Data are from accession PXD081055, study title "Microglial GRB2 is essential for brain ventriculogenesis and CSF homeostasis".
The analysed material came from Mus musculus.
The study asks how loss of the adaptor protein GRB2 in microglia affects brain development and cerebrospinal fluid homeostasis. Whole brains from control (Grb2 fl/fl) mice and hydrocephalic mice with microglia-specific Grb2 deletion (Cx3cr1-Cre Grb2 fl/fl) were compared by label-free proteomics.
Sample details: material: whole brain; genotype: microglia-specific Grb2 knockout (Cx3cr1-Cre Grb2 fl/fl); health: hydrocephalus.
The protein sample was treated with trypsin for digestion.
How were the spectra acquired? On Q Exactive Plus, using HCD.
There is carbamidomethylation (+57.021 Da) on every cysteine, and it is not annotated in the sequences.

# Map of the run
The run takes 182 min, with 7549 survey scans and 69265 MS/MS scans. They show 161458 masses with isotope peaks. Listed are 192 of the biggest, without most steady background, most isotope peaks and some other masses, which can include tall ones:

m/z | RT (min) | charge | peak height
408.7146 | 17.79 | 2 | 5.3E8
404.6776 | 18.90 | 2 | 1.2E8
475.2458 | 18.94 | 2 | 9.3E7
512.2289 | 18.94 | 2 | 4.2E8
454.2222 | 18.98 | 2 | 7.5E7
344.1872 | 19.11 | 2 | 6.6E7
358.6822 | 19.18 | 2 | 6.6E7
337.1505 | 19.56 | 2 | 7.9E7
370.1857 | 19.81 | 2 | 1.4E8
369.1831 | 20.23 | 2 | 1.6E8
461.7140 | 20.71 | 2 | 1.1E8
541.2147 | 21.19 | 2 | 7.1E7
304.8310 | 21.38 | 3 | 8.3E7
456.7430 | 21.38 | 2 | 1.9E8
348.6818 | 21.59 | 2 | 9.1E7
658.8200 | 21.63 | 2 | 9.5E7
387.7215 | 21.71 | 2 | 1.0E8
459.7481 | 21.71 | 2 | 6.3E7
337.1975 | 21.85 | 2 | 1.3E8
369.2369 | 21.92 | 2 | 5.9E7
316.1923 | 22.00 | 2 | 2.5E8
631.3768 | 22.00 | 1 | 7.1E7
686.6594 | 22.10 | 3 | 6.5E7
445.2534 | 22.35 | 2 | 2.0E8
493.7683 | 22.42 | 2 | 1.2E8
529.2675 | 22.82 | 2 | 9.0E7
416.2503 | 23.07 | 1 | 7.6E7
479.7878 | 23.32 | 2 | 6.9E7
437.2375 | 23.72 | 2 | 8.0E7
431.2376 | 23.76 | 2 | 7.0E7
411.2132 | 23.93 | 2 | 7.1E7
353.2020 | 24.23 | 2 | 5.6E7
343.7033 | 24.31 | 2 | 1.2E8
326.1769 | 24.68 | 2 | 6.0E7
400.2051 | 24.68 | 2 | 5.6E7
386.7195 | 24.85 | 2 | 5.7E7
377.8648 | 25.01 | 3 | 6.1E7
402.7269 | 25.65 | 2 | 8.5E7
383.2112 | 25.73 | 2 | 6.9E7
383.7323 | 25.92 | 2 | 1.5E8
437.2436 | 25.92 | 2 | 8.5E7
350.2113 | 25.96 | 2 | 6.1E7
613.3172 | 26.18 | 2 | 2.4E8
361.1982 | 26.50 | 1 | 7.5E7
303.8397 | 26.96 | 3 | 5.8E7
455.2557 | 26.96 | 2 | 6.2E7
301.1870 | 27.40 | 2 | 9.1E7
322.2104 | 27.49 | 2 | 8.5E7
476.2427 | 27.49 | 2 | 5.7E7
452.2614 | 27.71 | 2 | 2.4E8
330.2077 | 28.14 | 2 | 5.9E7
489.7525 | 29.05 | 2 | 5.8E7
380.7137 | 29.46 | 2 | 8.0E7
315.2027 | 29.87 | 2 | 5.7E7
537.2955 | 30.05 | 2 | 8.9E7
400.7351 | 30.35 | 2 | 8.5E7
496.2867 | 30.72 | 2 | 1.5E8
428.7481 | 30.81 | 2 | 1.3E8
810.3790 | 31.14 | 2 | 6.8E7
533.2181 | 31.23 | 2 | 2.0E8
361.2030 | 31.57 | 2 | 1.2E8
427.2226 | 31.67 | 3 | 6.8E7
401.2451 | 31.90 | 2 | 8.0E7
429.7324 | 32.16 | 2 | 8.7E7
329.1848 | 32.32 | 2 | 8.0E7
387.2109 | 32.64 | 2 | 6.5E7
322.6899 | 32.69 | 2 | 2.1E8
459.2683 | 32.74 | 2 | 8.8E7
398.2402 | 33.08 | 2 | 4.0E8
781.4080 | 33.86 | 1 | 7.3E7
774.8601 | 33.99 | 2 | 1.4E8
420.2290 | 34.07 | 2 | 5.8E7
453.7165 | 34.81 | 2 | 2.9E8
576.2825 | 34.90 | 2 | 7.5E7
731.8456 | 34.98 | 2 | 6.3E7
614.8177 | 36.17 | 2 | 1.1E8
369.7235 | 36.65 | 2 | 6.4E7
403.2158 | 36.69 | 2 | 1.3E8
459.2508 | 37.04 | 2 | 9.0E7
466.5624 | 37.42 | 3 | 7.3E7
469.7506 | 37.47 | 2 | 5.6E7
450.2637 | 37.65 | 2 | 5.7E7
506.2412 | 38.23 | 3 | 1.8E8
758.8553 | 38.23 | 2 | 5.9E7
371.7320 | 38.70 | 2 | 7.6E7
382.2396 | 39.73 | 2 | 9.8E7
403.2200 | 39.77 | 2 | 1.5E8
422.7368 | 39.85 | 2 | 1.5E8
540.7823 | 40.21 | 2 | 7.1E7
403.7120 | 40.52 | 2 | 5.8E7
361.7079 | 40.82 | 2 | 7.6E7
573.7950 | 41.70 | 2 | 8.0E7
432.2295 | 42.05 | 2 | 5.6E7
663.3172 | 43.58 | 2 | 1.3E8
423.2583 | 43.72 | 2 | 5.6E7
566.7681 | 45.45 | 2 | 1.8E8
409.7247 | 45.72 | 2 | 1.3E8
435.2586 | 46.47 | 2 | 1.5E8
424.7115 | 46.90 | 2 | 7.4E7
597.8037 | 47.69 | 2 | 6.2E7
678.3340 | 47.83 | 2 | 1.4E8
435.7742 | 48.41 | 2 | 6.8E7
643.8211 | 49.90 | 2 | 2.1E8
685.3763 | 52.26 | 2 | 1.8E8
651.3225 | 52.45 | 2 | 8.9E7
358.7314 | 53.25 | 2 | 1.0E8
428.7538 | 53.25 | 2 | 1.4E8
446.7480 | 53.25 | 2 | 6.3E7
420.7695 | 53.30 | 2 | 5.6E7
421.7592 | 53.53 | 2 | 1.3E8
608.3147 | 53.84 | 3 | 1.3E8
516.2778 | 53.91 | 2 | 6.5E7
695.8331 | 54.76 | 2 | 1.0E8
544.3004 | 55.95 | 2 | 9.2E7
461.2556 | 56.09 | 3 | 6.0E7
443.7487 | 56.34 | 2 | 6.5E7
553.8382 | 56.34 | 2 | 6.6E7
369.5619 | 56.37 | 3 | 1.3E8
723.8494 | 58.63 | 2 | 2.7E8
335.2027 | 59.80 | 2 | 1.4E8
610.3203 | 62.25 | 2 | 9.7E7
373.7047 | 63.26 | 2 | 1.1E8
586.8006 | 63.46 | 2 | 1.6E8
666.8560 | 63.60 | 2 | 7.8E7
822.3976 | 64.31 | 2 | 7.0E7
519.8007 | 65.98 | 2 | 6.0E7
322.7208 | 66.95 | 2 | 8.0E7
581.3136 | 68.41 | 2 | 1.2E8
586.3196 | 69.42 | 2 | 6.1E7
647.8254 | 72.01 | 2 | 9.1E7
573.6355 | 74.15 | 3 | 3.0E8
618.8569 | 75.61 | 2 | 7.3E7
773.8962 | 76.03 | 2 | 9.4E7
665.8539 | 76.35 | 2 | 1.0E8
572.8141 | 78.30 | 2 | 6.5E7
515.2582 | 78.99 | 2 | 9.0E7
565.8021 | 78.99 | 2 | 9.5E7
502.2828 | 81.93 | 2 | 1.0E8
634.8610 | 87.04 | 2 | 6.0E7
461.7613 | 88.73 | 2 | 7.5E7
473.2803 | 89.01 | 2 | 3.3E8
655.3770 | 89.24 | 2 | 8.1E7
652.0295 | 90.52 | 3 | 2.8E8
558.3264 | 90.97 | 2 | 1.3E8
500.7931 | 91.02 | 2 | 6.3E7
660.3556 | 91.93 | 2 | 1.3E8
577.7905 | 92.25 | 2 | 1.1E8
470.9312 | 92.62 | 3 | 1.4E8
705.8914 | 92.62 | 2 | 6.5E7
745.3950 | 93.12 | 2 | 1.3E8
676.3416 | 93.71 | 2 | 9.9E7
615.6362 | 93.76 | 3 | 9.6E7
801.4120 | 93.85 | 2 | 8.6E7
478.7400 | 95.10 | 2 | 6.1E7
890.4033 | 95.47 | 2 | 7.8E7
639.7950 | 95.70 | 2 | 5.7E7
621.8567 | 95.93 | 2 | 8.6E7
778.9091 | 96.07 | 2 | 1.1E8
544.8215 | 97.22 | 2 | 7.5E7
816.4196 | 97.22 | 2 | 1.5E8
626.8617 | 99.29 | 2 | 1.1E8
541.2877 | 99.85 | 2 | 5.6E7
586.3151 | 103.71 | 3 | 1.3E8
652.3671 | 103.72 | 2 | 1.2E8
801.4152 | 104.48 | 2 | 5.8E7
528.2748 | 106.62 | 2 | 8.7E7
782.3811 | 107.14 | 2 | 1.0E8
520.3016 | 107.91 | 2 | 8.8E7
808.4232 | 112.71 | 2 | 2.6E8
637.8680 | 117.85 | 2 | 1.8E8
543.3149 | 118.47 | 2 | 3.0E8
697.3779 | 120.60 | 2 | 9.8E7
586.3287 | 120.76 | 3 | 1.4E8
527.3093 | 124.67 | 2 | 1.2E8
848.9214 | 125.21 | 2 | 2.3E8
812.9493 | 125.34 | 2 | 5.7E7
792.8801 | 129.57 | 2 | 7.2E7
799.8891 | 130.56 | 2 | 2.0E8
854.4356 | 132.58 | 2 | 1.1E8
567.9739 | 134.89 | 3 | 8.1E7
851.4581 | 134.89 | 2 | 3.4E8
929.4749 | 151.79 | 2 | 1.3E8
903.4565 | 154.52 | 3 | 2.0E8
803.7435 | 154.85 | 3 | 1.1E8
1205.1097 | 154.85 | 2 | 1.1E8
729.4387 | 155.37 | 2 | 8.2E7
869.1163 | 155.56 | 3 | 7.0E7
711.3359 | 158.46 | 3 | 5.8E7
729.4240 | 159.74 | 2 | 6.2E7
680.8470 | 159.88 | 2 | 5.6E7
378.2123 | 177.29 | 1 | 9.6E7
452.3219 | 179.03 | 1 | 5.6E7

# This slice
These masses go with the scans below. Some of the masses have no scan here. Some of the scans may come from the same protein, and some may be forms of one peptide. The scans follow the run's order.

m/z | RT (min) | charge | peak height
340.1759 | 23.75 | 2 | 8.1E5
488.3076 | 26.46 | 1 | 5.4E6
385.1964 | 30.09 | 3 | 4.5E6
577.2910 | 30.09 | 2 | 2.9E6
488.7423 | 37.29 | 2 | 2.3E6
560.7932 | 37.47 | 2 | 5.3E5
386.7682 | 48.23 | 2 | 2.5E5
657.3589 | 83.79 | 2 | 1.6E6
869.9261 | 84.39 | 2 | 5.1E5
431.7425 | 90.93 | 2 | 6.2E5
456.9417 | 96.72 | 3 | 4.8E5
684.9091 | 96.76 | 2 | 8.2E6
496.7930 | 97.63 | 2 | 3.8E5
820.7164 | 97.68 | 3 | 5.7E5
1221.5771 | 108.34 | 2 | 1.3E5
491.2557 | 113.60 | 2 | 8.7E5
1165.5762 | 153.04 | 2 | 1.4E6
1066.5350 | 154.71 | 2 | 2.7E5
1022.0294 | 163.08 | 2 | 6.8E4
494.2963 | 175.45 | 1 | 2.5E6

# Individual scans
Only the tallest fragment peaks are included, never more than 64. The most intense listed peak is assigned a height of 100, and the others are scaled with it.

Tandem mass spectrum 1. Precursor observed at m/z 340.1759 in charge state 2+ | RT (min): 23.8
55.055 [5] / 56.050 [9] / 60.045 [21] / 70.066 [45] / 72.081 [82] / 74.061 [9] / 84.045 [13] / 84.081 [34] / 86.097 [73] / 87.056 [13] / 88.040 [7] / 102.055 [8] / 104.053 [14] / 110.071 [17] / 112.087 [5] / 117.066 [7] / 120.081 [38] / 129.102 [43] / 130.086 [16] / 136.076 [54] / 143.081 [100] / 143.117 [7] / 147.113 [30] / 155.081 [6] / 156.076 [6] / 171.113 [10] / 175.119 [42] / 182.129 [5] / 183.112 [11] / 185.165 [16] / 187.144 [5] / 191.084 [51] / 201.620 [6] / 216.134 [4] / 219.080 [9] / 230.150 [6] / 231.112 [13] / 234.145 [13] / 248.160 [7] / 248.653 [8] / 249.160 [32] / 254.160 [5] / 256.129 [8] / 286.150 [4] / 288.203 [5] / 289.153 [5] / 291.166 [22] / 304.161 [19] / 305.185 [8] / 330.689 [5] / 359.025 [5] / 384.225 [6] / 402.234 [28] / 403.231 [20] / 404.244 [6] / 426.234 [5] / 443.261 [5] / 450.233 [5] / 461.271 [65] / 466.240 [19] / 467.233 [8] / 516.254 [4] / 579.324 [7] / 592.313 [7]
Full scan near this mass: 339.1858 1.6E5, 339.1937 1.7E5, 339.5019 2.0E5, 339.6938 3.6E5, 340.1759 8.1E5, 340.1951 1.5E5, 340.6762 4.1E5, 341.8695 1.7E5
Leading candidate: SMGLGSK
Assignment confidence: 0.99
From: Pyruvate carboxylase, mitochondrial (Pc, Q05920)
Fragment annotation:
mz,ion
86.097,imm. L/I
461.271,y5
191.084,a2
129.102,y1-H2O
84.081,imm. K-NH3
147.113,y1
291.166,y3
60.045,a1
130.086,y1-NH3
104.053,imm. M
234.145,y2
219.080,b2
592.313,y6
443.261,y5-H2O
216.134,y2-H2O

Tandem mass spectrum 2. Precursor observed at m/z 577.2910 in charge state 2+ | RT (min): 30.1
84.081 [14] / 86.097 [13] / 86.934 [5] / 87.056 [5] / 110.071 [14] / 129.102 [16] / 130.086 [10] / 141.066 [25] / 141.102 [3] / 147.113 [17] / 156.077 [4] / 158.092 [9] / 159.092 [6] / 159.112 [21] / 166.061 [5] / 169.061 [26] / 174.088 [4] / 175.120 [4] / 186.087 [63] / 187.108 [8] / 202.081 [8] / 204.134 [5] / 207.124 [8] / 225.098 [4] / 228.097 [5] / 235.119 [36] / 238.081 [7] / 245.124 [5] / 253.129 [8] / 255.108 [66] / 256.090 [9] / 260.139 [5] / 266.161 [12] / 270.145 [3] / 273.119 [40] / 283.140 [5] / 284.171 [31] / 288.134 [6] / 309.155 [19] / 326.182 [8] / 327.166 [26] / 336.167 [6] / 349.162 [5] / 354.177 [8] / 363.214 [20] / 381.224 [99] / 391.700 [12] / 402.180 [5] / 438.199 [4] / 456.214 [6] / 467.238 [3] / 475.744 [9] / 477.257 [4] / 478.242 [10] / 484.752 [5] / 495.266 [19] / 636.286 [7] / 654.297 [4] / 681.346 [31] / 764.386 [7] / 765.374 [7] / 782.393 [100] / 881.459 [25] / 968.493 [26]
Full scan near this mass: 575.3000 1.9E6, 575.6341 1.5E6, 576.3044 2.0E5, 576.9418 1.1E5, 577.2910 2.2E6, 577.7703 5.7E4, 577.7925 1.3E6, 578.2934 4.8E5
Leading candidate: ANSVTWNPHK
Assignment confidence: 0.99
From: Glutamate decarboxylase 1 (Gad1, P48318) (or a close relative)
Fragment annotation:
mz,ion
782.393,y6
381.224,y3
255.108,b3-H2O
186.087,b2
273.119,b3
235.119,PH internal
681.346,y5
284.171,y2
169.061,b2-NH3
968.493,y8
881.459,y7
159.112,SV-CO internal
363.214,y3-H2O
495.266,y4
147.113,y1
129.102,y1-H2O
110.071,imm. H
84.081,imm. K-NH3
266.161,y2-H2O
391.700,y6²⁺
478.242,y4-NH3
130.086,y1-NH3
475.744,y8-H2O²⁺
158.092,a2
256.090,b3-NH3
354.177,b4-H2O
202.081,NS internal
187.108,SV internal
207.124,PH-CO internal
764.386,y6-H2O
159.092,imm. W
288.134,TW internal
87.056,imm. N
260.139,TW-CO internal
245.124,a3
349.162,NPH internal
484.752,y8²⁺
477.257,y4-H2O
174.088,NS-CO internal

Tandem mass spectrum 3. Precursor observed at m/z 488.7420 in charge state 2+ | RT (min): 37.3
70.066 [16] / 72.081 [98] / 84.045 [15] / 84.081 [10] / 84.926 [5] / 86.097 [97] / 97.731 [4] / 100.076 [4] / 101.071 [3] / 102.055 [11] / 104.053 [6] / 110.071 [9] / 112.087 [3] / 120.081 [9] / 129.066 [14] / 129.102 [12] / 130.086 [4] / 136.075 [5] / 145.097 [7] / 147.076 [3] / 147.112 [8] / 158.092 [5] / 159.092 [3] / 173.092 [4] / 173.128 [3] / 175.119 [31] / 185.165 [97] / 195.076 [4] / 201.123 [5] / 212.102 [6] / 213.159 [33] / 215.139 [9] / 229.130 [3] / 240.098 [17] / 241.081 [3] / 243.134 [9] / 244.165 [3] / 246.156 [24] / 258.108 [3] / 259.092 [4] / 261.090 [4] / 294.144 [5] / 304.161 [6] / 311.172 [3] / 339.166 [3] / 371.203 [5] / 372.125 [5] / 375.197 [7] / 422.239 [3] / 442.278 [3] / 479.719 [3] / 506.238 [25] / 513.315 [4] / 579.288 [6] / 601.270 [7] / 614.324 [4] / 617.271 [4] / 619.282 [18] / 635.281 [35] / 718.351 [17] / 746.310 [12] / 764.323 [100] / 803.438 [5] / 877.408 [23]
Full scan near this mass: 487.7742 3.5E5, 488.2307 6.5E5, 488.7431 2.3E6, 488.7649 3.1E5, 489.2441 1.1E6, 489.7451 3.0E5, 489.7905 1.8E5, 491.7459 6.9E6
Leading candidate: VLEEMEAR
Assignment confidence: 0.99
From: Protein lin-7 homolog A (Lin7a, Q8JZS0) (or a close relative)
Fragment annotation:
mz,ion
764.323,y6
72.081,imm. V
86.097,imm. L/I
185.165,a2
635.281,y5
213.159,b2
175.119,y1
506.238,y4
246.156,y2
877.408,y7
84.045,imm. E-H2O
746.310,y6-H2O
102.055,imm. E
243.134,LE internal
215.139,LE-CO internal
375.197,y3
104.053,imm. M
158.092,y1-NH3
617.271,y5-H2O
259.092,EE internal
261.090,EM internal
229.130,y2-NH3
112.087,imm. R-NH3
241.081,EE-H2O internal

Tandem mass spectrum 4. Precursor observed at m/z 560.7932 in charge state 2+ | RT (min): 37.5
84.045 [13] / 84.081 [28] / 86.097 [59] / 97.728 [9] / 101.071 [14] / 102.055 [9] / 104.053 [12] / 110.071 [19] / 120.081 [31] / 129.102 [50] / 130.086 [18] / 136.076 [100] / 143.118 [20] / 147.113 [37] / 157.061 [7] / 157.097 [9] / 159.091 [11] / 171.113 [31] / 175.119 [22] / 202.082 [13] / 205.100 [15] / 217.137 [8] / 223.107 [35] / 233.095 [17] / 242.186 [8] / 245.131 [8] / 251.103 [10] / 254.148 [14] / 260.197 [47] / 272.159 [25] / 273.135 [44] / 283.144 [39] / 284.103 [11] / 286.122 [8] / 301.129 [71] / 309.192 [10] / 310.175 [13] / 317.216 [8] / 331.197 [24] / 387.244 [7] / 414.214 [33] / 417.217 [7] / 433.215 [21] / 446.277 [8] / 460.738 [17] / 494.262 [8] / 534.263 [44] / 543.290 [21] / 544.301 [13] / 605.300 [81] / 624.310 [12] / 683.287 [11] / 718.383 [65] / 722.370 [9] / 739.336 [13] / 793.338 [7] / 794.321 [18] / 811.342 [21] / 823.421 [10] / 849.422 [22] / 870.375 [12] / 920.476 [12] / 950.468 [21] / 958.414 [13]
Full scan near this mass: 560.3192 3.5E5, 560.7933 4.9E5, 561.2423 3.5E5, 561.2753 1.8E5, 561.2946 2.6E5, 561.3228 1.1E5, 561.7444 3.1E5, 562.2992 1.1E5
Leading candidate: VATMLATGSNR
Assignment confidence: 0.99
From: Growth hormone-inducible transmembrane protein (Ghitm, Q91VC9)
Fragment annotation:
mz,ion
605.300,y6
718.383,y7
86.097,imm. L/I
534.263,y5
171.113,b2
272.159,b3
175.119,y1
849.422,y8
433.215,y4
950.468,y9
143.118,a2
254.148,b3-H2O
104.053,imm. M
417.217,ATML internal

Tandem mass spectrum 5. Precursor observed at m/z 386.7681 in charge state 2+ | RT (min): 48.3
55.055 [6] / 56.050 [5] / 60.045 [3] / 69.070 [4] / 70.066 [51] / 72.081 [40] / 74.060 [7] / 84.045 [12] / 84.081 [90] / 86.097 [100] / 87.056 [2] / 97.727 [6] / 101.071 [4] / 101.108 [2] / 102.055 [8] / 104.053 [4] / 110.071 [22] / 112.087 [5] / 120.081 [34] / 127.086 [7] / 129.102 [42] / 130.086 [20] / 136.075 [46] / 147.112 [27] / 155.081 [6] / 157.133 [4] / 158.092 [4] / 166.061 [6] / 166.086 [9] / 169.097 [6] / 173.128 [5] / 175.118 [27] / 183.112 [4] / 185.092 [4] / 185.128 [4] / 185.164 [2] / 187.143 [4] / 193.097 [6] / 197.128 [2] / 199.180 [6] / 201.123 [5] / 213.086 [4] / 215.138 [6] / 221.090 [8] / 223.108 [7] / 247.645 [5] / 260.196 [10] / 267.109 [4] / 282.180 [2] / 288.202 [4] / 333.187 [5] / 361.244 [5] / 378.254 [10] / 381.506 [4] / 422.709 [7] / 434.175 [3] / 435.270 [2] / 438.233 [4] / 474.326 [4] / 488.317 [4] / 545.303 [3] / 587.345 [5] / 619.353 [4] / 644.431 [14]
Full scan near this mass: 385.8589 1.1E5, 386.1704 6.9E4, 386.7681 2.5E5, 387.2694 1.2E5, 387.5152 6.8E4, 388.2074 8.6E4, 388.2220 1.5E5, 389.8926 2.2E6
Leading candidate: KLGTLLK
Assignment confidence: 0.35
Not ruled out: KLGTILK (0.35); KLVTAIK (0.05)
From: Tumor necrosis factor receptor superfamily member 3 (Ltbr, P50284), if the peptide is right
Fragment annotation (best match):
mz,ion
86.097,imm. L/I
84.081,imm. K-NH3
129.102,y1-H2O
147.112,y1
130.086,y1-NH3
644.431,y6
378.254,precursor-NH3²⁺
260.196,y2
74.060,imm. T
474.326,y4
101.108,a1
282.180,b3-NH3

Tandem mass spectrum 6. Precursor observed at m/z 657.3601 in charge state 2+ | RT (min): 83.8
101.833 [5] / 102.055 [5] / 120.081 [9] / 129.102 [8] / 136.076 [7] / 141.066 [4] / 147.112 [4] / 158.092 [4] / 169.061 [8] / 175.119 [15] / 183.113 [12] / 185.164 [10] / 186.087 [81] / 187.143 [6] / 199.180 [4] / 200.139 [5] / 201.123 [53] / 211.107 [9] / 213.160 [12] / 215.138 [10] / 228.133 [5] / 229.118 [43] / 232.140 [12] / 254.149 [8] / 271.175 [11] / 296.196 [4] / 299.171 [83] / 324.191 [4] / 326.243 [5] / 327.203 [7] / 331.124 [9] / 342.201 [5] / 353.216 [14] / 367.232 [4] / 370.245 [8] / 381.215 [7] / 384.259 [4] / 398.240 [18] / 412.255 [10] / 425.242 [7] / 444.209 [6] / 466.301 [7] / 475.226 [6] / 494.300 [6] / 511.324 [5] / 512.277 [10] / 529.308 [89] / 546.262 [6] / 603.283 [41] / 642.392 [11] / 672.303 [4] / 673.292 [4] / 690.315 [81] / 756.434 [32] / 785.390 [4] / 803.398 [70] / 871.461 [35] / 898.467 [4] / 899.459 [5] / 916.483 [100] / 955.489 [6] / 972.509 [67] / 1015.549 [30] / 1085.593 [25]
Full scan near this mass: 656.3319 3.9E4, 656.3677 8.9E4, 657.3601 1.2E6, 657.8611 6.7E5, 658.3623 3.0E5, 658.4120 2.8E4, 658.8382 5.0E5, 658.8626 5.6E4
Leading candidate: ANLVLLSGANEGR
Assignment confidence: 0.99
From: Nardilysin (Nrdc, Q8BHG1)
Fragment annotation:
mz,ion
916.483,y9
299.171,b3
186.087,b2
690.315,y7
803.398,y8
201.123,LS internal
603.283,y6
1015.549,y10
398.240,b4
175.119,y1
183.113,LS-H2O internal
232.140,y2
213.160,LV internal
271.175,a3
185.164,LV-CO internal
370.245,a4
169.061,b2-NH3
381.215,b4-NH3
327.203,NLV internal
494.300,b5-NH3
546.262,y5
475.226,y4
511.324,b5
200.139,NL-CO internal
899.459,y9-NH3
102.055,imm. E
326.243,LVL internal
228.133,NL internal
785.390,y8-H2O
158.092,a2
672.303,y7-H2O
673.292,y7-NH3
898.467,y9-H2O

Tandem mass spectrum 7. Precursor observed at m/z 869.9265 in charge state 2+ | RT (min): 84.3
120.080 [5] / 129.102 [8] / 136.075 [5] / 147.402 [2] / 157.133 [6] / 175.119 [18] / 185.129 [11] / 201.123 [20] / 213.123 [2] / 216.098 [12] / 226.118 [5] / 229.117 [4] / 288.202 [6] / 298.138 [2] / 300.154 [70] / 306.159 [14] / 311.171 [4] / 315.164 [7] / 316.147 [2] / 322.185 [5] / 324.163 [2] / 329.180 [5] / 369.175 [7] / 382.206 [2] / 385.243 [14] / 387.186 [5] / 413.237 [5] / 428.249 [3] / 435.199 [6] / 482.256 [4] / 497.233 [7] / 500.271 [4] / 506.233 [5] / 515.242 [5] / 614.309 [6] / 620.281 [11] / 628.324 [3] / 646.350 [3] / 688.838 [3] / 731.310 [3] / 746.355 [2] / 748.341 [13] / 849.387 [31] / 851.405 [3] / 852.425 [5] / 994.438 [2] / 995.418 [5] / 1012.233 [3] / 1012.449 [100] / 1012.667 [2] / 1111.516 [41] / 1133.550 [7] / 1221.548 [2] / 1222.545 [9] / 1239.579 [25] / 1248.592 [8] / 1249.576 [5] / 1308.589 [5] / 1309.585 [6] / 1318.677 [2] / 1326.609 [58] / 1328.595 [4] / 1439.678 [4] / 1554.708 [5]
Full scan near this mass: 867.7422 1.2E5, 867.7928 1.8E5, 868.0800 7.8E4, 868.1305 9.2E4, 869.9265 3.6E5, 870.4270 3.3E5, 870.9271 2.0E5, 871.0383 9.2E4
Leading candidate: IADISQVYTQNAEMR
Assignment confidence: 0.99
From: Proteasome subunit alpha type-6 (Psma6, Q9QUM9)
Fragment annotation:
mz,ion
1012.449,y8
300.154,b3
1326.609,y11
1111.516,y9
849.387,y7
1239.579,y10
201.123,IS internal
175.119,y1
306.159,y2
385.243,a4
748.341,y6
216.098,SQ internal
620.281,y5
185.129,b2
1222.545,y10-NH3
315.164,SQV internal
157.133,a2
1309.585,y11-NH3
435.199,y3
136.075,imm. Y
387.186,ADIS internal
329.180,ISQ internal
995.418,y8-NH3
1554.708,y13
413.237,b4
506.233,y4
1308.589,y11-H2O
500.271,b5
229.117,DI internal
1439.678,y12
311.171,ISQ-H2O internal
482.256,b5-H2O
428.249,ISQV internal
731.310,y6-NH3
628.324,b6
316.147,DIS internal
994.438,y8-H2O
298.138,DIS-H2O internal

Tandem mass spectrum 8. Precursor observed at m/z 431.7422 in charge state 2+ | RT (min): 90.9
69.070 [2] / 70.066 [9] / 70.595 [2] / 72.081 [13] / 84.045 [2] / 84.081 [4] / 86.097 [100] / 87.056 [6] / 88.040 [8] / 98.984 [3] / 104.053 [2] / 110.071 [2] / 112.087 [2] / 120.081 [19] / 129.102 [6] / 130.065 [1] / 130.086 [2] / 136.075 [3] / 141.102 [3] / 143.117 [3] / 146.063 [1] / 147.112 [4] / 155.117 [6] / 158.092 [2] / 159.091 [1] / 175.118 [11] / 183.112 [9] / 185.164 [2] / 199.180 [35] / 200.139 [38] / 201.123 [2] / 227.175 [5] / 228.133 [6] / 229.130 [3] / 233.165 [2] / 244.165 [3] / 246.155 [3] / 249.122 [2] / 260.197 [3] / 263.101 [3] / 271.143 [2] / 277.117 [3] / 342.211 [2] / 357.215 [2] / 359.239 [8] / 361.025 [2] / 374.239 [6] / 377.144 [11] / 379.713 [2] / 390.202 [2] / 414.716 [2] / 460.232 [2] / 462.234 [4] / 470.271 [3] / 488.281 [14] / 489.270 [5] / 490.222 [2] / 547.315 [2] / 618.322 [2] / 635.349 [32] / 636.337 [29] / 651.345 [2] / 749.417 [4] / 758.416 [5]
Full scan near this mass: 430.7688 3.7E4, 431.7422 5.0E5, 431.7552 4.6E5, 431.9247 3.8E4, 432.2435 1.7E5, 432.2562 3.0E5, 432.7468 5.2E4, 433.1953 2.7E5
Leading candidate: NLFELAR
Assignment confidence: 0.99
From: Vacuolar protein sorting-associated protein 4A (Vps4a, Q8VEJ9)
Fragment annotation:
mz,ion
86.097,imm. L/I
200.139,a2
635.349,y5
120.081,imm. F
488.281,y4
175.118,y1
359.239,y3
87.056,a1
228.133,b2
277.117,FE internal
229.130,y2-NH3
246.155,y2
470.271,y4-H2O
618.322,y5-NH3
158.092,y1-NH3
249.122,FE-CO internal
342.211,y3-NH3
84.045,imm. E-H2O
390.202,LFE internal
112.087,imm. R-NH3

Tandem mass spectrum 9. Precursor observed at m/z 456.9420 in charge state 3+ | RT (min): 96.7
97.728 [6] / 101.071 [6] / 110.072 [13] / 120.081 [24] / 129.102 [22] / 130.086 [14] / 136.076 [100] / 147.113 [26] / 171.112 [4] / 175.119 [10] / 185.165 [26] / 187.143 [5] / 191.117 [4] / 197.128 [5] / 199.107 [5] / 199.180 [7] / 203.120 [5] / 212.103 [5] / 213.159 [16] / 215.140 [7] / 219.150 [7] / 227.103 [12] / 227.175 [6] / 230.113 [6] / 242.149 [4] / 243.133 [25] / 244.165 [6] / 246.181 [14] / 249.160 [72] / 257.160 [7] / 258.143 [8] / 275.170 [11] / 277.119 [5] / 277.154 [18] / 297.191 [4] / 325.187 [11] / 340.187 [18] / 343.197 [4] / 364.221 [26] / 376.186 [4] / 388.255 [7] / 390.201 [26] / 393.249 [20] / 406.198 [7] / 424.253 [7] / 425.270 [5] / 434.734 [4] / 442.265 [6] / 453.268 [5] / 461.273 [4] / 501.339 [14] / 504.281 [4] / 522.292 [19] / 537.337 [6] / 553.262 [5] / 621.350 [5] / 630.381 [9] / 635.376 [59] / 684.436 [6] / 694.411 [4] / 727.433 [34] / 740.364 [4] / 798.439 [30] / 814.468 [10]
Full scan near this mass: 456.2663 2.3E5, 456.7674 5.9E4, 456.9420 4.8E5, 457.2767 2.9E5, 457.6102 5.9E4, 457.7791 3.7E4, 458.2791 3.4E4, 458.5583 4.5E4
Leading candidate: VLGATLSPELIQK
Assignment confidence: 0.99
From: Puromycin-sensitive aminopeptidase (Npepps, Q11011)
Fragment annotation:
mz,ion
635.376,y12²⁺
727.433,y6
364.221,y6²⁺
147.113,y1
185.165,a2
129.102,y1-H2O
340.187,PEL internal
213.159,b2
130.086,y1-NH3
501.339,y4
275.170,y2
814.468,y7
630.381,y5
258.143,y2-NH3
388.255,y3
424.253,b5-H2O
257.160,y2-H2O
101.071,imm. Q
230.113,GAT internal
442.265,b5
537.337,b6-H2O
212.103,GAT-H2O internal
453.268,PELI internal
242.149,LGA internal
343.197,LGAT internal

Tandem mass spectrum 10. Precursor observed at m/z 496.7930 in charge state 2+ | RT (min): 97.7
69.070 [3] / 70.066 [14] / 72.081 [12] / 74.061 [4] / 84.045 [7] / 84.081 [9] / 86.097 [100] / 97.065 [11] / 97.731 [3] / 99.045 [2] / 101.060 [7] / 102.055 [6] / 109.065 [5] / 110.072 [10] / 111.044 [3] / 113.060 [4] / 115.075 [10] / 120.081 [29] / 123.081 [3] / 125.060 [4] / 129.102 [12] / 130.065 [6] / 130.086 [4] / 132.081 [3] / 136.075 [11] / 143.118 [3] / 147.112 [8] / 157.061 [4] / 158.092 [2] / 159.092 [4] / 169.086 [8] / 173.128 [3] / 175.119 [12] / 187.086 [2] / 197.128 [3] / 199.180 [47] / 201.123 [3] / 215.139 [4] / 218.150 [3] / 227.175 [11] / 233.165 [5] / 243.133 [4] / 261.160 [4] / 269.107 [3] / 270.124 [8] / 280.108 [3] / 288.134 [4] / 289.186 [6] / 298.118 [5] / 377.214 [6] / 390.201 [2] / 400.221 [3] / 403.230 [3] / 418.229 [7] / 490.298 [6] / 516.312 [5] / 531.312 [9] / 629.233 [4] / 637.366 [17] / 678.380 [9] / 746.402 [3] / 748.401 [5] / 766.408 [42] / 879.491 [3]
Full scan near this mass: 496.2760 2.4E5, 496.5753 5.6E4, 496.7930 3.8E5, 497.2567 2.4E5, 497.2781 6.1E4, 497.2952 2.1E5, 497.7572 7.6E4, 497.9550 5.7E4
Leading candidate: LIEFLTTR
Assignment confidence: 0.99
From: Protein furry homolog (Fry, E9Q8I9)
Fragment annotation:
mz,ion
86.097,imm. L/I
199.180,a2
766.408,y6
120.081,imm. F
637.366,y5
175.119,y1
227.175,b2
84.045,imm. E-H2O
377.214,y3
490.298,y4
102.055,imm. E
748.401,y6-H2O
233.165,FL-CO internal
261.160,FL internal
74.061,imm. T
243.133,IE internal
215.139,LT internal
197.128,LT-H2O internal
879.491,y7
390.201,IEF internal
158.092,y1-NH3
Further peaks fit a co-eluting peptide: EWFLEAAK, 2+, precursor 497.26. Ions: y1 147.112, y2 218.150, y3 289.186, y4 418.229, y5 531.312, y6 678.380

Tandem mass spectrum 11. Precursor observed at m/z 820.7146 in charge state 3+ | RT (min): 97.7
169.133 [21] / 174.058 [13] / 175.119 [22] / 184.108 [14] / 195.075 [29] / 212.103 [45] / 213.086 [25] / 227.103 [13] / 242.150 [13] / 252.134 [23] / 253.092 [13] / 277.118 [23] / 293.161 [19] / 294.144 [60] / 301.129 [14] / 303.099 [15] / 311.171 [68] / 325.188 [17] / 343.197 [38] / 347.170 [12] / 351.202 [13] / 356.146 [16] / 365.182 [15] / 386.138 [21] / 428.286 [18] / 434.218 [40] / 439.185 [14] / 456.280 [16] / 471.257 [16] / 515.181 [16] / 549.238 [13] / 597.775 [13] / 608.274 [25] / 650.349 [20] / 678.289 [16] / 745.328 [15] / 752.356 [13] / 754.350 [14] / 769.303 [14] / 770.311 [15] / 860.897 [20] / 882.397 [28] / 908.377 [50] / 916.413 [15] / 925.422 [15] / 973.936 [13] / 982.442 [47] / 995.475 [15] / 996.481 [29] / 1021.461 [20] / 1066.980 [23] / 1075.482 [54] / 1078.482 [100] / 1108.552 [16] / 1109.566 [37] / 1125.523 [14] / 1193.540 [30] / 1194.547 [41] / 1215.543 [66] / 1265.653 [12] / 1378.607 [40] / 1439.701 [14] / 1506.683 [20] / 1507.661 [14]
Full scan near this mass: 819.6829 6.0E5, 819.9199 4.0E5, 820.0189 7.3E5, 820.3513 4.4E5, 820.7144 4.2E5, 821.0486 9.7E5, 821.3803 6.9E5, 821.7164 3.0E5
Leading candidate: NPVWNETLQYHGITEEDMQR
Assignment confidence: 0.99
From: Rabphilin-3A (Rph3a, P47708)
Fragment annotation:
mz,ion
1078.482,y9
311.171,b3
1215.543,y10
294.144,b3-NH3
1075.482,y17²⁺
908.377,y7
982.442,y16²⁺
212.103,b2
1378.607,y11
434.218,y3
343.197,TLQ internal
195.075,b2-NH3
608.274,y10²⁺
175.119,y1
860.897,y14²⁺
1021.461,y8
293.161,b3-H2O
325.188,TLQ-H2O internal
678.289,y5
925.422,y15²⁺
916.413,y15-H2O²⁺
745.328,y12-NH3²⁺
184.108,a2
301.129,WN internal
973.936,y16-NH3²⁺
242.150,LQ internal

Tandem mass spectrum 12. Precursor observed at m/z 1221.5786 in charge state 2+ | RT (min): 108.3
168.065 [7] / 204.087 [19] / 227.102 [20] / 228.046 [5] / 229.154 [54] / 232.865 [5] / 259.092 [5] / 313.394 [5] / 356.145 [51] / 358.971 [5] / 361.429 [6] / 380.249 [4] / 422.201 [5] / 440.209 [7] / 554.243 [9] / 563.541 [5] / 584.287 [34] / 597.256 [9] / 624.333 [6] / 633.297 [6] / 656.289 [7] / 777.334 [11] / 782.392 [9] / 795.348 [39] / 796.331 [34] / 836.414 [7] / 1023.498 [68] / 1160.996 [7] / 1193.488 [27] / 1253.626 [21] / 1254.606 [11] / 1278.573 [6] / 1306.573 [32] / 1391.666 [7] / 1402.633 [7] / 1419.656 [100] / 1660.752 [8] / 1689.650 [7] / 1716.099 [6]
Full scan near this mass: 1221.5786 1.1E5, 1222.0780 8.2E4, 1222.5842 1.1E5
Leading candidate: MLSHDPDPNGELLPGSPTPEEPI
Assignment confidence: 0.90
From: Monocarboxylate transporter 8 (Slc16a2, O70324)
Fragment annotation:
mz,ion
1419.656,b13
1023.498,y10
229.154,y2
356.145,PEE internal
584.287,y5
796.331,b7
1306.573,b12
1193.488,b11
227.102,PE internal
782.392,y7
554.243,PTPEE internal
1660.752,b16
1402.633,b13-NH3
1391.666,a13
1278.573,a12
624.333,PNGELL internal
259.092,EE internal

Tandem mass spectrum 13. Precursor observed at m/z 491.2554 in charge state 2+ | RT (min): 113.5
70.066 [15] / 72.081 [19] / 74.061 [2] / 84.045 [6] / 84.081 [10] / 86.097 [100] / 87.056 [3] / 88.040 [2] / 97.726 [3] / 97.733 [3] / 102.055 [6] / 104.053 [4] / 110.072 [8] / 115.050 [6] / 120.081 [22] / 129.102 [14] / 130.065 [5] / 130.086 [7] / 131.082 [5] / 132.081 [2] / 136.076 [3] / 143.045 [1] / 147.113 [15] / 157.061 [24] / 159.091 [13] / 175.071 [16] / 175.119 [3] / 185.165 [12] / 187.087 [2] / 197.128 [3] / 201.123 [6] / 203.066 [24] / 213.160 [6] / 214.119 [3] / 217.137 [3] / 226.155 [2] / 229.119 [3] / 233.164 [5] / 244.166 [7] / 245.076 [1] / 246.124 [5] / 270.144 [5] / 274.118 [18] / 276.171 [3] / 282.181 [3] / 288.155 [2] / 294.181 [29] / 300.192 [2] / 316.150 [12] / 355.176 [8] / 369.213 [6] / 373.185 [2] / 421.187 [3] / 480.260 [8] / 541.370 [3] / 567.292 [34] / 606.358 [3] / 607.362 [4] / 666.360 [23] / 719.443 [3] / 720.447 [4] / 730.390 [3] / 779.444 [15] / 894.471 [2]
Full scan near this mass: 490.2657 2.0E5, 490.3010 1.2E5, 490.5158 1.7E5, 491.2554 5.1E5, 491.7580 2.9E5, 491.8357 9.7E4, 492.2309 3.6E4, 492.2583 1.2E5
Leading candidate: SDLVSWFK
Assignment confidence: 0.99
From: Nardilysin (Nrdc, Q8BHG1)
Fragment annotation:
mz,ion
86.097,imm. L/I
567.292,y4
294.181,y2
203.066,b2
666.360,y5
120.081,imm. F
72.081,imm. V
274.118,SW internal
175.071,a2
147.113,y1
779.444,y6
129.102,y1-H2O
159.091,imm. W
185.165,LV-CO internal
316.150,b3
84.081,imm. K-NH3
355.176,VSW-H2O internal
480.260,y3
130.086,y1-NH3
201.123,DL-CO internal
213.160,LV internal
246.124,SW-CO internal
276.171,y2-H2O
282.181,LVS-H2O internal
421.187,SWF internal
229.119,DL internal
894.471,y7
300.192,LVS internal
373.185,VSW internal
288.155,a3
88.040,imm. D

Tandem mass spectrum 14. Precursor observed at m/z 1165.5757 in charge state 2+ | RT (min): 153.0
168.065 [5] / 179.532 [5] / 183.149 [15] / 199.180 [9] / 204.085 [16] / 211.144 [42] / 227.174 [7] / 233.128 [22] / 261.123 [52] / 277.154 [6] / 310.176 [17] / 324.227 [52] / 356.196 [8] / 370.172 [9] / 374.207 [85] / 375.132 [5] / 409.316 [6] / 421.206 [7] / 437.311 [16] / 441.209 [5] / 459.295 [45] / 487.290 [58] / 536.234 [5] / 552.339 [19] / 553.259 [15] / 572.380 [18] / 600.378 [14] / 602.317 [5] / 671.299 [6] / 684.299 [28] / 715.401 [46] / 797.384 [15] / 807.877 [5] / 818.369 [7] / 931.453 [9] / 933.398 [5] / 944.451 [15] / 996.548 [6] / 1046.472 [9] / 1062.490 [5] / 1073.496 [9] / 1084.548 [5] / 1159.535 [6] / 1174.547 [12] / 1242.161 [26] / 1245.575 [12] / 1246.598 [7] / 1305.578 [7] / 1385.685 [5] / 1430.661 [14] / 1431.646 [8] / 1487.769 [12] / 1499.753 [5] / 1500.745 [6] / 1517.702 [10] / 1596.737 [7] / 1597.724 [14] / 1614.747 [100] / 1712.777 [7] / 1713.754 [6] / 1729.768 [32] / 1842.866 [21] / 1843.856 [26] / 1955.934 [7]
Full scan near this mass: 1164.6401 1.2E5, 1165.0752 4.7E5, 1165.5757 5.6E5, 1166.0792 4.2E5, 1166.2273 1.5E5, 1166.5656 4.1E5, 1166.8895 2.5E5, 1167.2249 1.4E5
Leading candidate: none found

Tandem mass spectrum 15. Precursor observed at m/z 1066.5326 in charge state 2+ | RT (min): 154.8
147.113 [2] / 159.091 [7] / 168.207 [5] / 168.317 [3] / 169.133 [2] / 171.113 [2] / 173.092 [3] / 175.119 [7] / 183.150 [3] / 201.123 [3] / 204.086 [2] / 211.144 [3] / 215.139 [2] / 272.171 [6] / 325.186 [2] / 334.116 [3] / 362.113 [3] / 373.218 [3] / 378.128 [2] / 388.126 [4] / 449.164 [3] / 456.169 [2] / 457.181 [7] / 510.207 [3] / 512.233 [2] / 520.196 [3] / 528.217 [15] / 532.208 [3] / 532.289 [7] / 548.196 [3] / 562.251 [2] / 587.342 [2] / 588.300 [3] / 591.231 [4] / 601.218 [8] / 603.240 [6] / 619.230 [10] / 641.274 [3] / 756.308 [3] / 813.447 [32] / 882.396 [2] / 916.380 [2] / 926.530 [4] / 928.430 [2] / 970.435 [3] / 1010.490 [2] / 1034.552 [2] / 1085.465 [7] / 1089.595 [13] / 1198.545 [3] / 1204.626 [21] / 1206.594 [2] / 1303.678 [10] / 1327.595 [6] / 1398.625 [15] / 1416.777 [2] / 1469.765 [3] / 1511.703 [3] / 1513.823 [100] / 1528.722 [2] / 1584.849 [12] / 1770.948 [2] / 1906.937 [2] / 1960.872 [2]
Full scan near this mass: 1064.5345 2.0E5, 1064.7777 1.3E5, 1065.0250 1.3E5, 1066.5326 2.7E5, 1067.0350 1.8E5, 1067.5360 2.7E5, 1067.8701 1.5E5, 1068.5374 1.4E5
Leading candidate: SGGCWAPLVDYLPETITPR
Assignment confidence: 0.99
From: Protein furry homolog (Fry, E9Q8I9)
Fragment annotation:
mz,ion
1513.823,y13
813.447,y7
1204.626,y10
1398.625,b13-H2O
1089.595,y9
1584.849,y14
619.230,b6
1303.678,y11
601.218,b6-H2O
159.091,imm. W
175.119,y1
272.171,y2
591.231,a6
926.530,y8
520.196,a5
362.113,b4
373.218,y3
548.196,b5
588.300,PLVDY internal
183.150,PL-CO internal
334.116,a4
211.144,PL internal
1416.777,y12
928.430,b9
1770.948,y15
587.342,y5
215.139,TI internal

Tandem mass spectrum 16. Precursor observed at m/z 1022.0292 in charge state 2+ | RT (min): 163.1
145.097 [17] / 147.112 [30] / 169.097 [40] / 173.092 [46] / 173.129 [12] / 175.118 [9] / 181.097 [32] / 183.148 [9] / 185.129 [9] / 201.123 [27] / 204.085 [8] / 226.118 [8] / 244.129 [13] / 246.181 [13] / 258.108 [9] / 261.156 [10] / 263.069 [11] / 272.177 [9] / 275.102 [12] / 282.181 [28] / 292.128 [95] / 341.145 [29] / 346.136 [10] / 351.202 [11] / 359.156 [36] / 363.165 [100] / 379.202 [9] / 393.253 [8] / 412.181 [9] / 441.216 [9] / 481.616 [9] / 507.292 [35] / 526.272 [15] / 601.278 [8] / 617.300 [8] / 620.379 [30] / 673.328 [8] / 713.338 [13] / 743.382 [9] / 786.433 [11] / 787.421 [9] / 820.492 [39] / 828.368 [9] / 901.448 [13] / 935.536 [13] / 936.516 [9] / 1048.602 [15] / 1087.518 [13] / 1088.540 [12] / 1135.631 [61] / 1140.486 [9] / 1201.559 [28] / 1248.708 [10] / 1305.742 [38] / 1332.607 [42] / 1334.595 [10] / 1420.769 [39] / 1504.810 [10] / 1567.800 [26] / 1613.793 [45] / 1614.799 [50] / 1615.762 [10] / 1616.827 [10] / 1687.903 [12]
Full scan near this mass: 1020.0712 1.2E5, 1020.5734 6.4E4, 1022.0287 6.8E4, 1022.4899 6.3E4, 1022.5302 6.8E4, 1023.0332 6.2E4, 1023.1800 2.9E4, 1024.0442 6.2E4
Leading candidate: YQALM(ox)DGLSLDSLLNFVK
Assignment confidence: 0.99
From: Nardilysin (Nrdc, Q8BHG1)
Fragment annotation:
mz,ion
363.165,b3
292.128,b2
1135.631,y10
1420.769,y13
820.492,y7
1305.742,y12
507.292,y4
620.379,y5
147.112,y1
201.123,LS internal
1567.800,y14
1048.602,y9
246.181,y2
173.129,LS-CO internal
275.102,b2-NH3
263.069,M(ox)D internal
346.136,b3-NH3
1248.708,y11
185.129,AL internal
393.253,y3

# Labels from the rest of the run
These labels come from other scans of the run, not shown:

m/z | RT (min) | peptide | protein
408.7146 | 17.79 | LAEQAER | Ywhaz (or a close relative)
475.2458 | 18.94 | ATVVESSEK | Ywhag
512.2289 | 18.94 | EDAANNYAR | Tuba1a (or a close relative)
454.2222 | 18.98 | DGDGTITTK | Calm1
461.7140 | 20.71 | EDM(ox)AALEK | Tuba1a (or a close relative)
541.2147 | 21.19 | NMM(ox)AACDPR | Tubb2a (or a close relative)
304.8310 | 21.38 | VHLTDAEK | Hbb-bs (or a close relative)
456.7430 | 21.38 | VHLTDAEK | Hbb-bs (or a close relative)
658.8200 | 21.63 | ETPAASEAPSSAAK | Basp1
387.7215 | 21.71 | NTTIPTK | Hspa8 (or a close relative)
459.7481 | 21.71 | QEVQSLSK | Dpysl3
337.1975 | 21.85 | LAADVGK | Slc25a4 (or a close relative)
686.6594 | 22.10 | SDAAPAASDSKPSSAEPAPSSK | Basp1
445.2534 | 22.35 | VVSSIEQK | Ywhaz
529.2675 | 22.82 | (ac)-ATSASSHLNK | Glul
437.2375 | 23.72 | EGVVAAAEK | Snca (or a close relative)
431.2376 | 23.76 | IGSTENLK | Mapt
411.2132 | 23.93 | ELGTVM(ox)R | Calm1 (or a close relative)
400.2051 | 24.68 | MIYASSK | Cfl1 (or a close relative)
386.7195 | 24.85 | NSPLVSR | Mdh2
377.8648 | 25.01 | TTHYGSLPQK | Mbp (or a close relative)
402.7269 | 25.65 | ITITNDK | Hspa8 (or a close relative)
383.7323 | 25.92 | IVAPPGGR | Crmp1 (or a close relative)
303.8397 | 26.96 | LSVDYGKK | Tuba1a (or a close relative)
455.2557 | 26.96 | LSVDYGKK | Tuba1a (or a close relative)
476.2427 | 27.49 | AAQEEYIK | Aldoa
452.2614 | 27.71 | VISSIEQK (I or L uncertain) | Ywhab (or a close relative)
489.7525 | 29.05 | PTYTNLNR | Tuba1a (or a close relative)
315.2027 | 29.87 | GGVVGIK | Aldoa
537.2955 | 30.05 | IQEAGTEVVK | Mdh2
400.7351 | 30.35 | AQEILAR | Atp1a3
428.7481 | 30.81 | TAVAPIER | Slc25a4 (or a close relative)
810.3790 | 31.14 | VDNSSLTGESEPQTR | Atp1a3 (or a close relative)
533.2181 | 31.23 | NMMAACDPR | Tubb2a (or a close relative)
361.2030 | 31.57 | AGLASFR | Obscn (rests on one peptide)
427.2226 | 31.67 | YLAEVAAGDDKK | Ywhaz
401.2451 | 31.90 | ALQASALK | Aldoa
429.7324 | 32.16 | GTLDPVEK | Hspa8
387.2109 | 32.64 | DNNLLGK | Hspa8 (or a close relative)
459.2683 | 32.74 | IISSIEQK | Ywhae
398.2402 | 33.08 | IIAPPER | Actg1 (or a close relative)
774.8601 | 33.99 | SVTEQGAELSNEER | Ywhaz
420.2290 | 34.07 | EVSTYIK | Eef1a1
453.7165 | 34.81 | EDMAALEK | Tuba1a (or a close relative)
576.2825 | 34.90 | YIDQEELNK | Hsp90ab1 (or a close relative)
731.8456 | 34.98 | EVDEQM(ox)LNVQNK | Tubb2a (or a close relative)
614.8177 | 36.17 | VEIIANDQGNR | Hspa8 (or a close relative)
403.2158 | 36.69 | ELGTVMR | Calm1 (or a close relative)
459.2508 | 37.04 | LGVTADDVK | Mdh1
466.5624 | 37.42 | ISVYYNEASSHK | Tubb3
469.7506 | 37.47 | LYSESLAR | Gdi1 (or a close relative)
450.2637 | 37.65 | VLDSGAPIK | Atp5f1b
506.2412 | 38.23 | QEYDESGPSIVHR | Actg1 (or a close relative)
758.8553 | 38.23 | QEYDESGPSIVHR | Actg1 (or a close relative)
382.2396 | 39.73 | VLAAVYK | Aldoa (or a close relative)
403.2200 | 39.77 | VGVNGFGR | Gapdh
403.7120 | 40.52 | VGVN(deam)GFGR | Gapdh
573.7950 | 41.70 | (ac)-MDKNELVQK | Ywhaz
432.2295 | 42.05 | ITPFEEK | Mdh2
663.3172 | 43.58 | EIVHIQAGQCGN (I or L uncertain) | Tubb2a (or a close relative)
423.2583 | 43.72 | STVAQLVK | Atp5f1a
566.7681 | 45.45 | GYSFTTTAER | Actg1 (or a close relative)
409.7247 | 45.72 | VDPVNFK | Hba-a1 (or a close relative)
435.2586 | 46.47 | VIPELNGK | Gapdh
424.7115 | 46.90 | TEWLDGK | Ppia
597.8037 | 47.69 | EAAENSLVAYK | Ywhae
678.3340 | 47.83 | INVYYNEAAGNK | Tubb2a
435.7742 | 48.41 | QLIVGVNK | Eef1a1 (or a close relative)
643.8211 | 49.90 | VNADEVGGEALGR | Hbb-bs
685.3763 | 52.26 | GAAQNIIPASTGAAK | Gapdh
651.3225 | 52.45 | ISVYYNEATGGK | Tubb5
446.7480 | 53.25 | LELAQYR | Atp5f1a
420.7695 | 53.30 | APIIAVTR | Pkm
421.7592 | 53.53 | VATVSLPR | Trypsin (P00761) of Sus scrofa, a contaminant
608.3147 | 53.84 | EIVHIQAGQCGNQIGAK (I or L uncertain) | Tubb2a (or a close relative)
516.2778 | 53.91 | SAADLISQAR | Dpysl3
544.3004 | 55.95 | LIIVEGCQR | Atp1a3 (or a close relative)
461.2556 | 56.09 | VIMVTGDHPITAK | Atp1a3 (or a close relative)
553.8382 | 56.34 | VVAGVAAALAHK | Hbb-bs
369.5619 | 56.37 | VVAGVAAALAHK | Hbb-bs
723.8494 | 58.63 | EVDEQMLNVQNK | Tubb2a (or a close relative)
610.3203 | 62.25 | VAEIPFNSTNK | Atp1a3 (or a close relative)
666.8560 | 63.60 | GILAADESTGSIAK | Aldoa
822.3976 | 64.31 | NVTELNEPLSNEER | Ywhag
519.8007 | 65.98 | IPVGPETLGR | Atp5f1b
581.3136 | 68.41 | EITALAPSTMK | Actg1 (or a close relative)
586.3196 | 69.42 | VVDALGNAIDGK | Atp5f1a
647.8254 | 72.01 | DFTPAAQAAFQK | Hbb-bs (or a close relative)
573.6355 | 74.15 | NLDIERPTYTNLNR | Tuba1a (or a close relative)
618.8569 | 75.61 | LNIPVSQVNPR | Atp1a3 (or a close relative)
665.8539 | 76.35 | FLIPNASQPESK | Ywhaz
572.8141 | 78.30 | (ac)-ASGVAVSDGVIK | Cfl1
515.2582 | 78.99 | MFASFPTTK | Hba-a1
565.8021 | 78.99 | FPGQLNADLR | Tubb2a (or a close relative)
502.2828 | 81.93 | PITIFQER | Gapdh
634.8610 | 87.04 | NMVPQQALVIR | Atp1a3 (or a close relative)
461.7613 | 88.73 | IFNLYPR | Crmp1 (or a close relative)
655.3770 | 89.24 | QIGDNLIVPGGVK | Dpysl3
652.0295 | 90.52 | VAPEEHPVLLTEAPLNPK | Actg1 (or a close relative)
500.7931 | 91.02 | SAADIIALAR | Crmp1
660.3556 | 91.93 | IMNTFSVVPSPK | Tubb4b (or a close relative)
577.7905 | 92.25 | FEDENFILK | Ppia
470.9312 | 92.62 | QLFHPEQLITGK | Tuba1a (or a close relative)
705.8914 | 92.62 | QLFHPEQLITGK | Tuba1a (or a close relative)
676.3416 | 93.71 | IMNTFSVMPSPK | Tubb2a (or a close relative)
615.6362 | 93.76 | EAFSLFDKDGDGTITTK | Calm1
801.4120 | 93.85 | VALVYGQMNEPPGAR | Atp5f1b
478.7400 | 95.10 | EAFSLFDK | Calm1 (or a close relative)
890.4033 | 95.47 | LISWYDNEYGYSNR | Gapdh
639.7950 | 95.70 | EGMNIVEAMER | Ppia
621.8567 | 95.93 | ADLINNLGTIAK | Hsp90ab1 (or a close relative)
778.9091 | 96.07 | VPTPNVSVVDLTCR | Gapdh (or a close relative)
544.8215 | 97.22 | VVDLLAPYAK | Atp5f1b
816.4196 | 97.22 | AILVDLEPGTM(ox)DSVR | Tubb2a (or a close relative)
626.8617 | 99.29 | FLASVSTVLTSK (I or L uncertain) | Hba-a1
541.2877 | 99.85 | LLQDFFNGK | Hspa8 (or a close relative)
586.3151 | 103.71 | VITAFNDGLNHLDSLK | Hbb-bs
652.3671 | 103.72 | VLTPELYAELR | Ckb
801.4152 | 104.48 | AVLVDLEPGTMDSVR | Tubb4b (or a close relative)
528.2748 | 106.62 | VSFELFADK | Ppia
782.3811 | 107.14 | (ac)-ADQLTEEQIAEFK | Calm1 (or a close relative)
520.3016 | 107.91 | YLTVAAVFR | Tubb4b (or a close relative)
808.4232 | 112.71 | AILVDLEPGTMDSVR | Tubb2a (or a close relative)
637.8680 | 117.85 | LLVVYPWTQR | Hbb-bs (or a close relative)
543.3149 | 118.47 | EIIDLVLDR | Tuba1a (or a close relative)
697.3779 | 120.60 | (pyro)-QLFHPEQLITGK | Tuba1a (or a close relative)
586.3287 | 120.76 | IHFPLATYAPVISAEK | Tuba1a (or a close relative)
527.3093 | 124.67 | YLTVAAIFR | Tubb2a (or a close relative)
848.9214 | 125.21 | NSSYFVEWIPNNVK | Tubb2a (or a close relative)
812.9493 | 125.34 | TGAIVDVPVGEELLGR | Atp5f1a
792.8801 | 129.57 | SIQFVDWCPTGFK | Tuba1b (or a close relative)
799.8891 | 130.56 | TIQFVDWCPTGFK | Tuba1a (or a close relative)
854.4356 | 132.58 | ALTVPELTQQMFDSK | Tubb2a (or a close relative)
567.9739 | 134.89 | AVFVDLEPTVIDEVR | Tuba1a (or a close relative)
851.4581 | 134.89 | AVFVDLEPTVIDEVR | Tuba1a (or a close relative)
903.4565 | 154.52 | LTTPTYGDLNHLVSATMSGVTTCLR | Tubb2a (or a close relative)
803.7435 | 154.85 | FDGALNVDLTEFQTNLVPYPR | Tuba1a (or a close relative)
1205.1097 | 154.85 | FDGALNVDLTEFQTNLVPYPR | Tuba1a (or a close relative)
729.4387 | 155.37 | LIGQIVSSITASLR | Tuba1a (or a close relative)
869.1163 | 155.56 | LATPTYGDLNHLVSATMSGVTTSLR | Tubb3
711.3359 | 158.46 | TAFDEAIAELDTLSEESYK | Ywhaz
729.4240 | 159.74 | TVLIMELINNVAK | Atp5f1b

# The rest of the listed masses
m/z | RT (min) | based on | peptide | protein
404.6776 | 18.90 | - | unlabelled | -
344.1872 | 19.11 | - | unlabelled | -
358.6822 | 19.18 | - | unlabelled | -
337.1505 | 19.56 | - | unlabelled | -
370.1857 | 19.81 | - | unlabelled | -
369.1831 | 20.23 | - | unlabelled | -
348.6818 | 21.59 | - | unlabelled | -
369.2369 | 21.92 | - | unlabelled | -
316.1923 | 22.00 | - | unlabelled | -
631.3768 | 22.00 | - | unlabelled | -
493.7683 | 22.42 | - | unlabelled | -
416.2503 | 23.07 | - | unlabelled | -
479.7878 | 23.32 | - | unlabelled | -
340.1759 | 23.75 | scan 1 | SMGLGSK | Pc
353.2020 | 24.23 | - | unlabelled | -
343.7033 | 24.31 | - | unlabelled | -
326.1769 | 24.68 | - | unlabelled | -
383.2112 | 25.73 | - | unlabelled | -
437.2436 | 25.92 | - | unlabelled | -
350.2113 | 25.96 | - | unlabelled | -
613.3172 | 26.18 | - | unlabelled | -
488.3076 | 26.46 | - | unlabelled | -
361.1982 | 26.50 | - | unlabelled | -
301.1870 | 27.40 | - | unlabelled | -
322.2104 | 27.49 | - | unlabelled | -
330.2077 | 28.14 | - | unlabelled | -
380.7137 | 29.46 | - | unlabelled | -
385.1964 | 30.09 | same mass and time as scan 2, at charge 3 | ANSVTWNPHK | Gad1 (or a close relative)
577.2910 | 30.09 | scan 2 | ANSVTWNPHK | Gad1 (or a close relative)
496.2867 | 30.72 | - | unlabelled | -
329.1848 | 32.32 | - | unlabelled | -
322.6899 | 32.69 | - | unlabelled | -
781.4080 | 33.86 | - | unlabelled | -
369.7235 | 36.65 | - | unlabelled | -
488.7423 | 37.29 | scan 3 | VLEEMEAR | Lin7a (or a close relative)
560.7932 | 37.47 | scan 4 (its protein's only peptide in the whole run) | VATMLATGSNR | Ghitm (rests on one peptide)
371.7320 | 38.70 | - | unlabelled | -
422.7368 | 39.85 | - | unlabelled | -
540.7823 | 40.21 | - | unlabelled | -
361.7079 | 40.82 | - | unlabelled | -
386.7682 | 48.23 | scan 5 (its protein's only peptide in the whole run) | KLGTLLK (only a guess) | Ltbr, if the peptide is right (rests on one peptide)
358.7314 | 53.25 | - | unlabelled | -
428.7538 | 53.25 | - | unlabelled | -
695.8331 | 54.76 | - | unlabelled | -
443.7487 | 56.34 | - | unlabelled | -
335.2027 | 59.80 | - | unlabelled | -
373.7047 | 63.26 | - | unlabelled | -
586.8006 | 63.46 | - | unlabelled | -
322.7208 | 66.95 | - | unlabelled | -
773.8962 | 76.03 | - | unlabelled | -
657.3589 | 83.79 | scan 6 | ANLVLLSGANEGR | Nrdc
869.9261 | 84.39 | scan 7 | IADISQVYTQNAEMR | Psma6
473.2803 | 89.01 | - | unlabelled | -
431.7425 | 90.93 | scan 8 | NLFELAR | Vps4a
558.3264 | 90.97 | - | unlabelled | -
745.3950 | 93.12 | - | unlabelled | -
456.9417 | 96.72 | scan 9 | VLGATLSPELIQK | Npepps
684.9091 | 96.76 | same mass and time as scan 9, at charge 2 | VLGATLSPELIQK | Npepps
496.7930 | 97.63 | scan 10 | LIEFLTTR | Fry
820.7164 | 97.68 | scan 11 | NPVWNETLQYHGITEEDMQR | Rph3a
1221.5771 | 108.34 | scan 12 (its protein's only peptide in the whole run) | MLSHDPDPNGELLPGSPTPEEPI | Slc16a2 (rests on one peptide)
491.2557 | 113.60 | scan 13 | SDLVSWFK | Nrdc
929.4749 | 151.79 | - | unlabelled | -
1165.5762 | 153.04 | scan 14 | unlabelled | -
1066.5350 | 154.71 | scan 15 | SGGCWAPLVDYLPETITPR | Fry
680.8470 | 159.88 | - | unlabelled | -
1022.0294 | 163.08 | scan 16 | YQALM(ox)DGLSLDSLLNFVK | Nrdc
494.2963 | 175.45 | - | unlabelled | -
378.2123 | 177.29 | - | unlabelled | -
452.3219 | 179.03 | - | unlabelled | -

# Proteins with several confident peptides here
- Scans 6, 13 and 16: 3 peptides of Nardilysin (Nrdc, Q8BHG1). These scans cover residues 618-630, 843-860 and 1077-1084 of its 1161 residues.
- Scans 10 and 15: 2 peptides of Protein furry homolog (Fry, E9Q8I9). These scans cover residues 1616-1634 and 1795-1802 of its 3020 residues.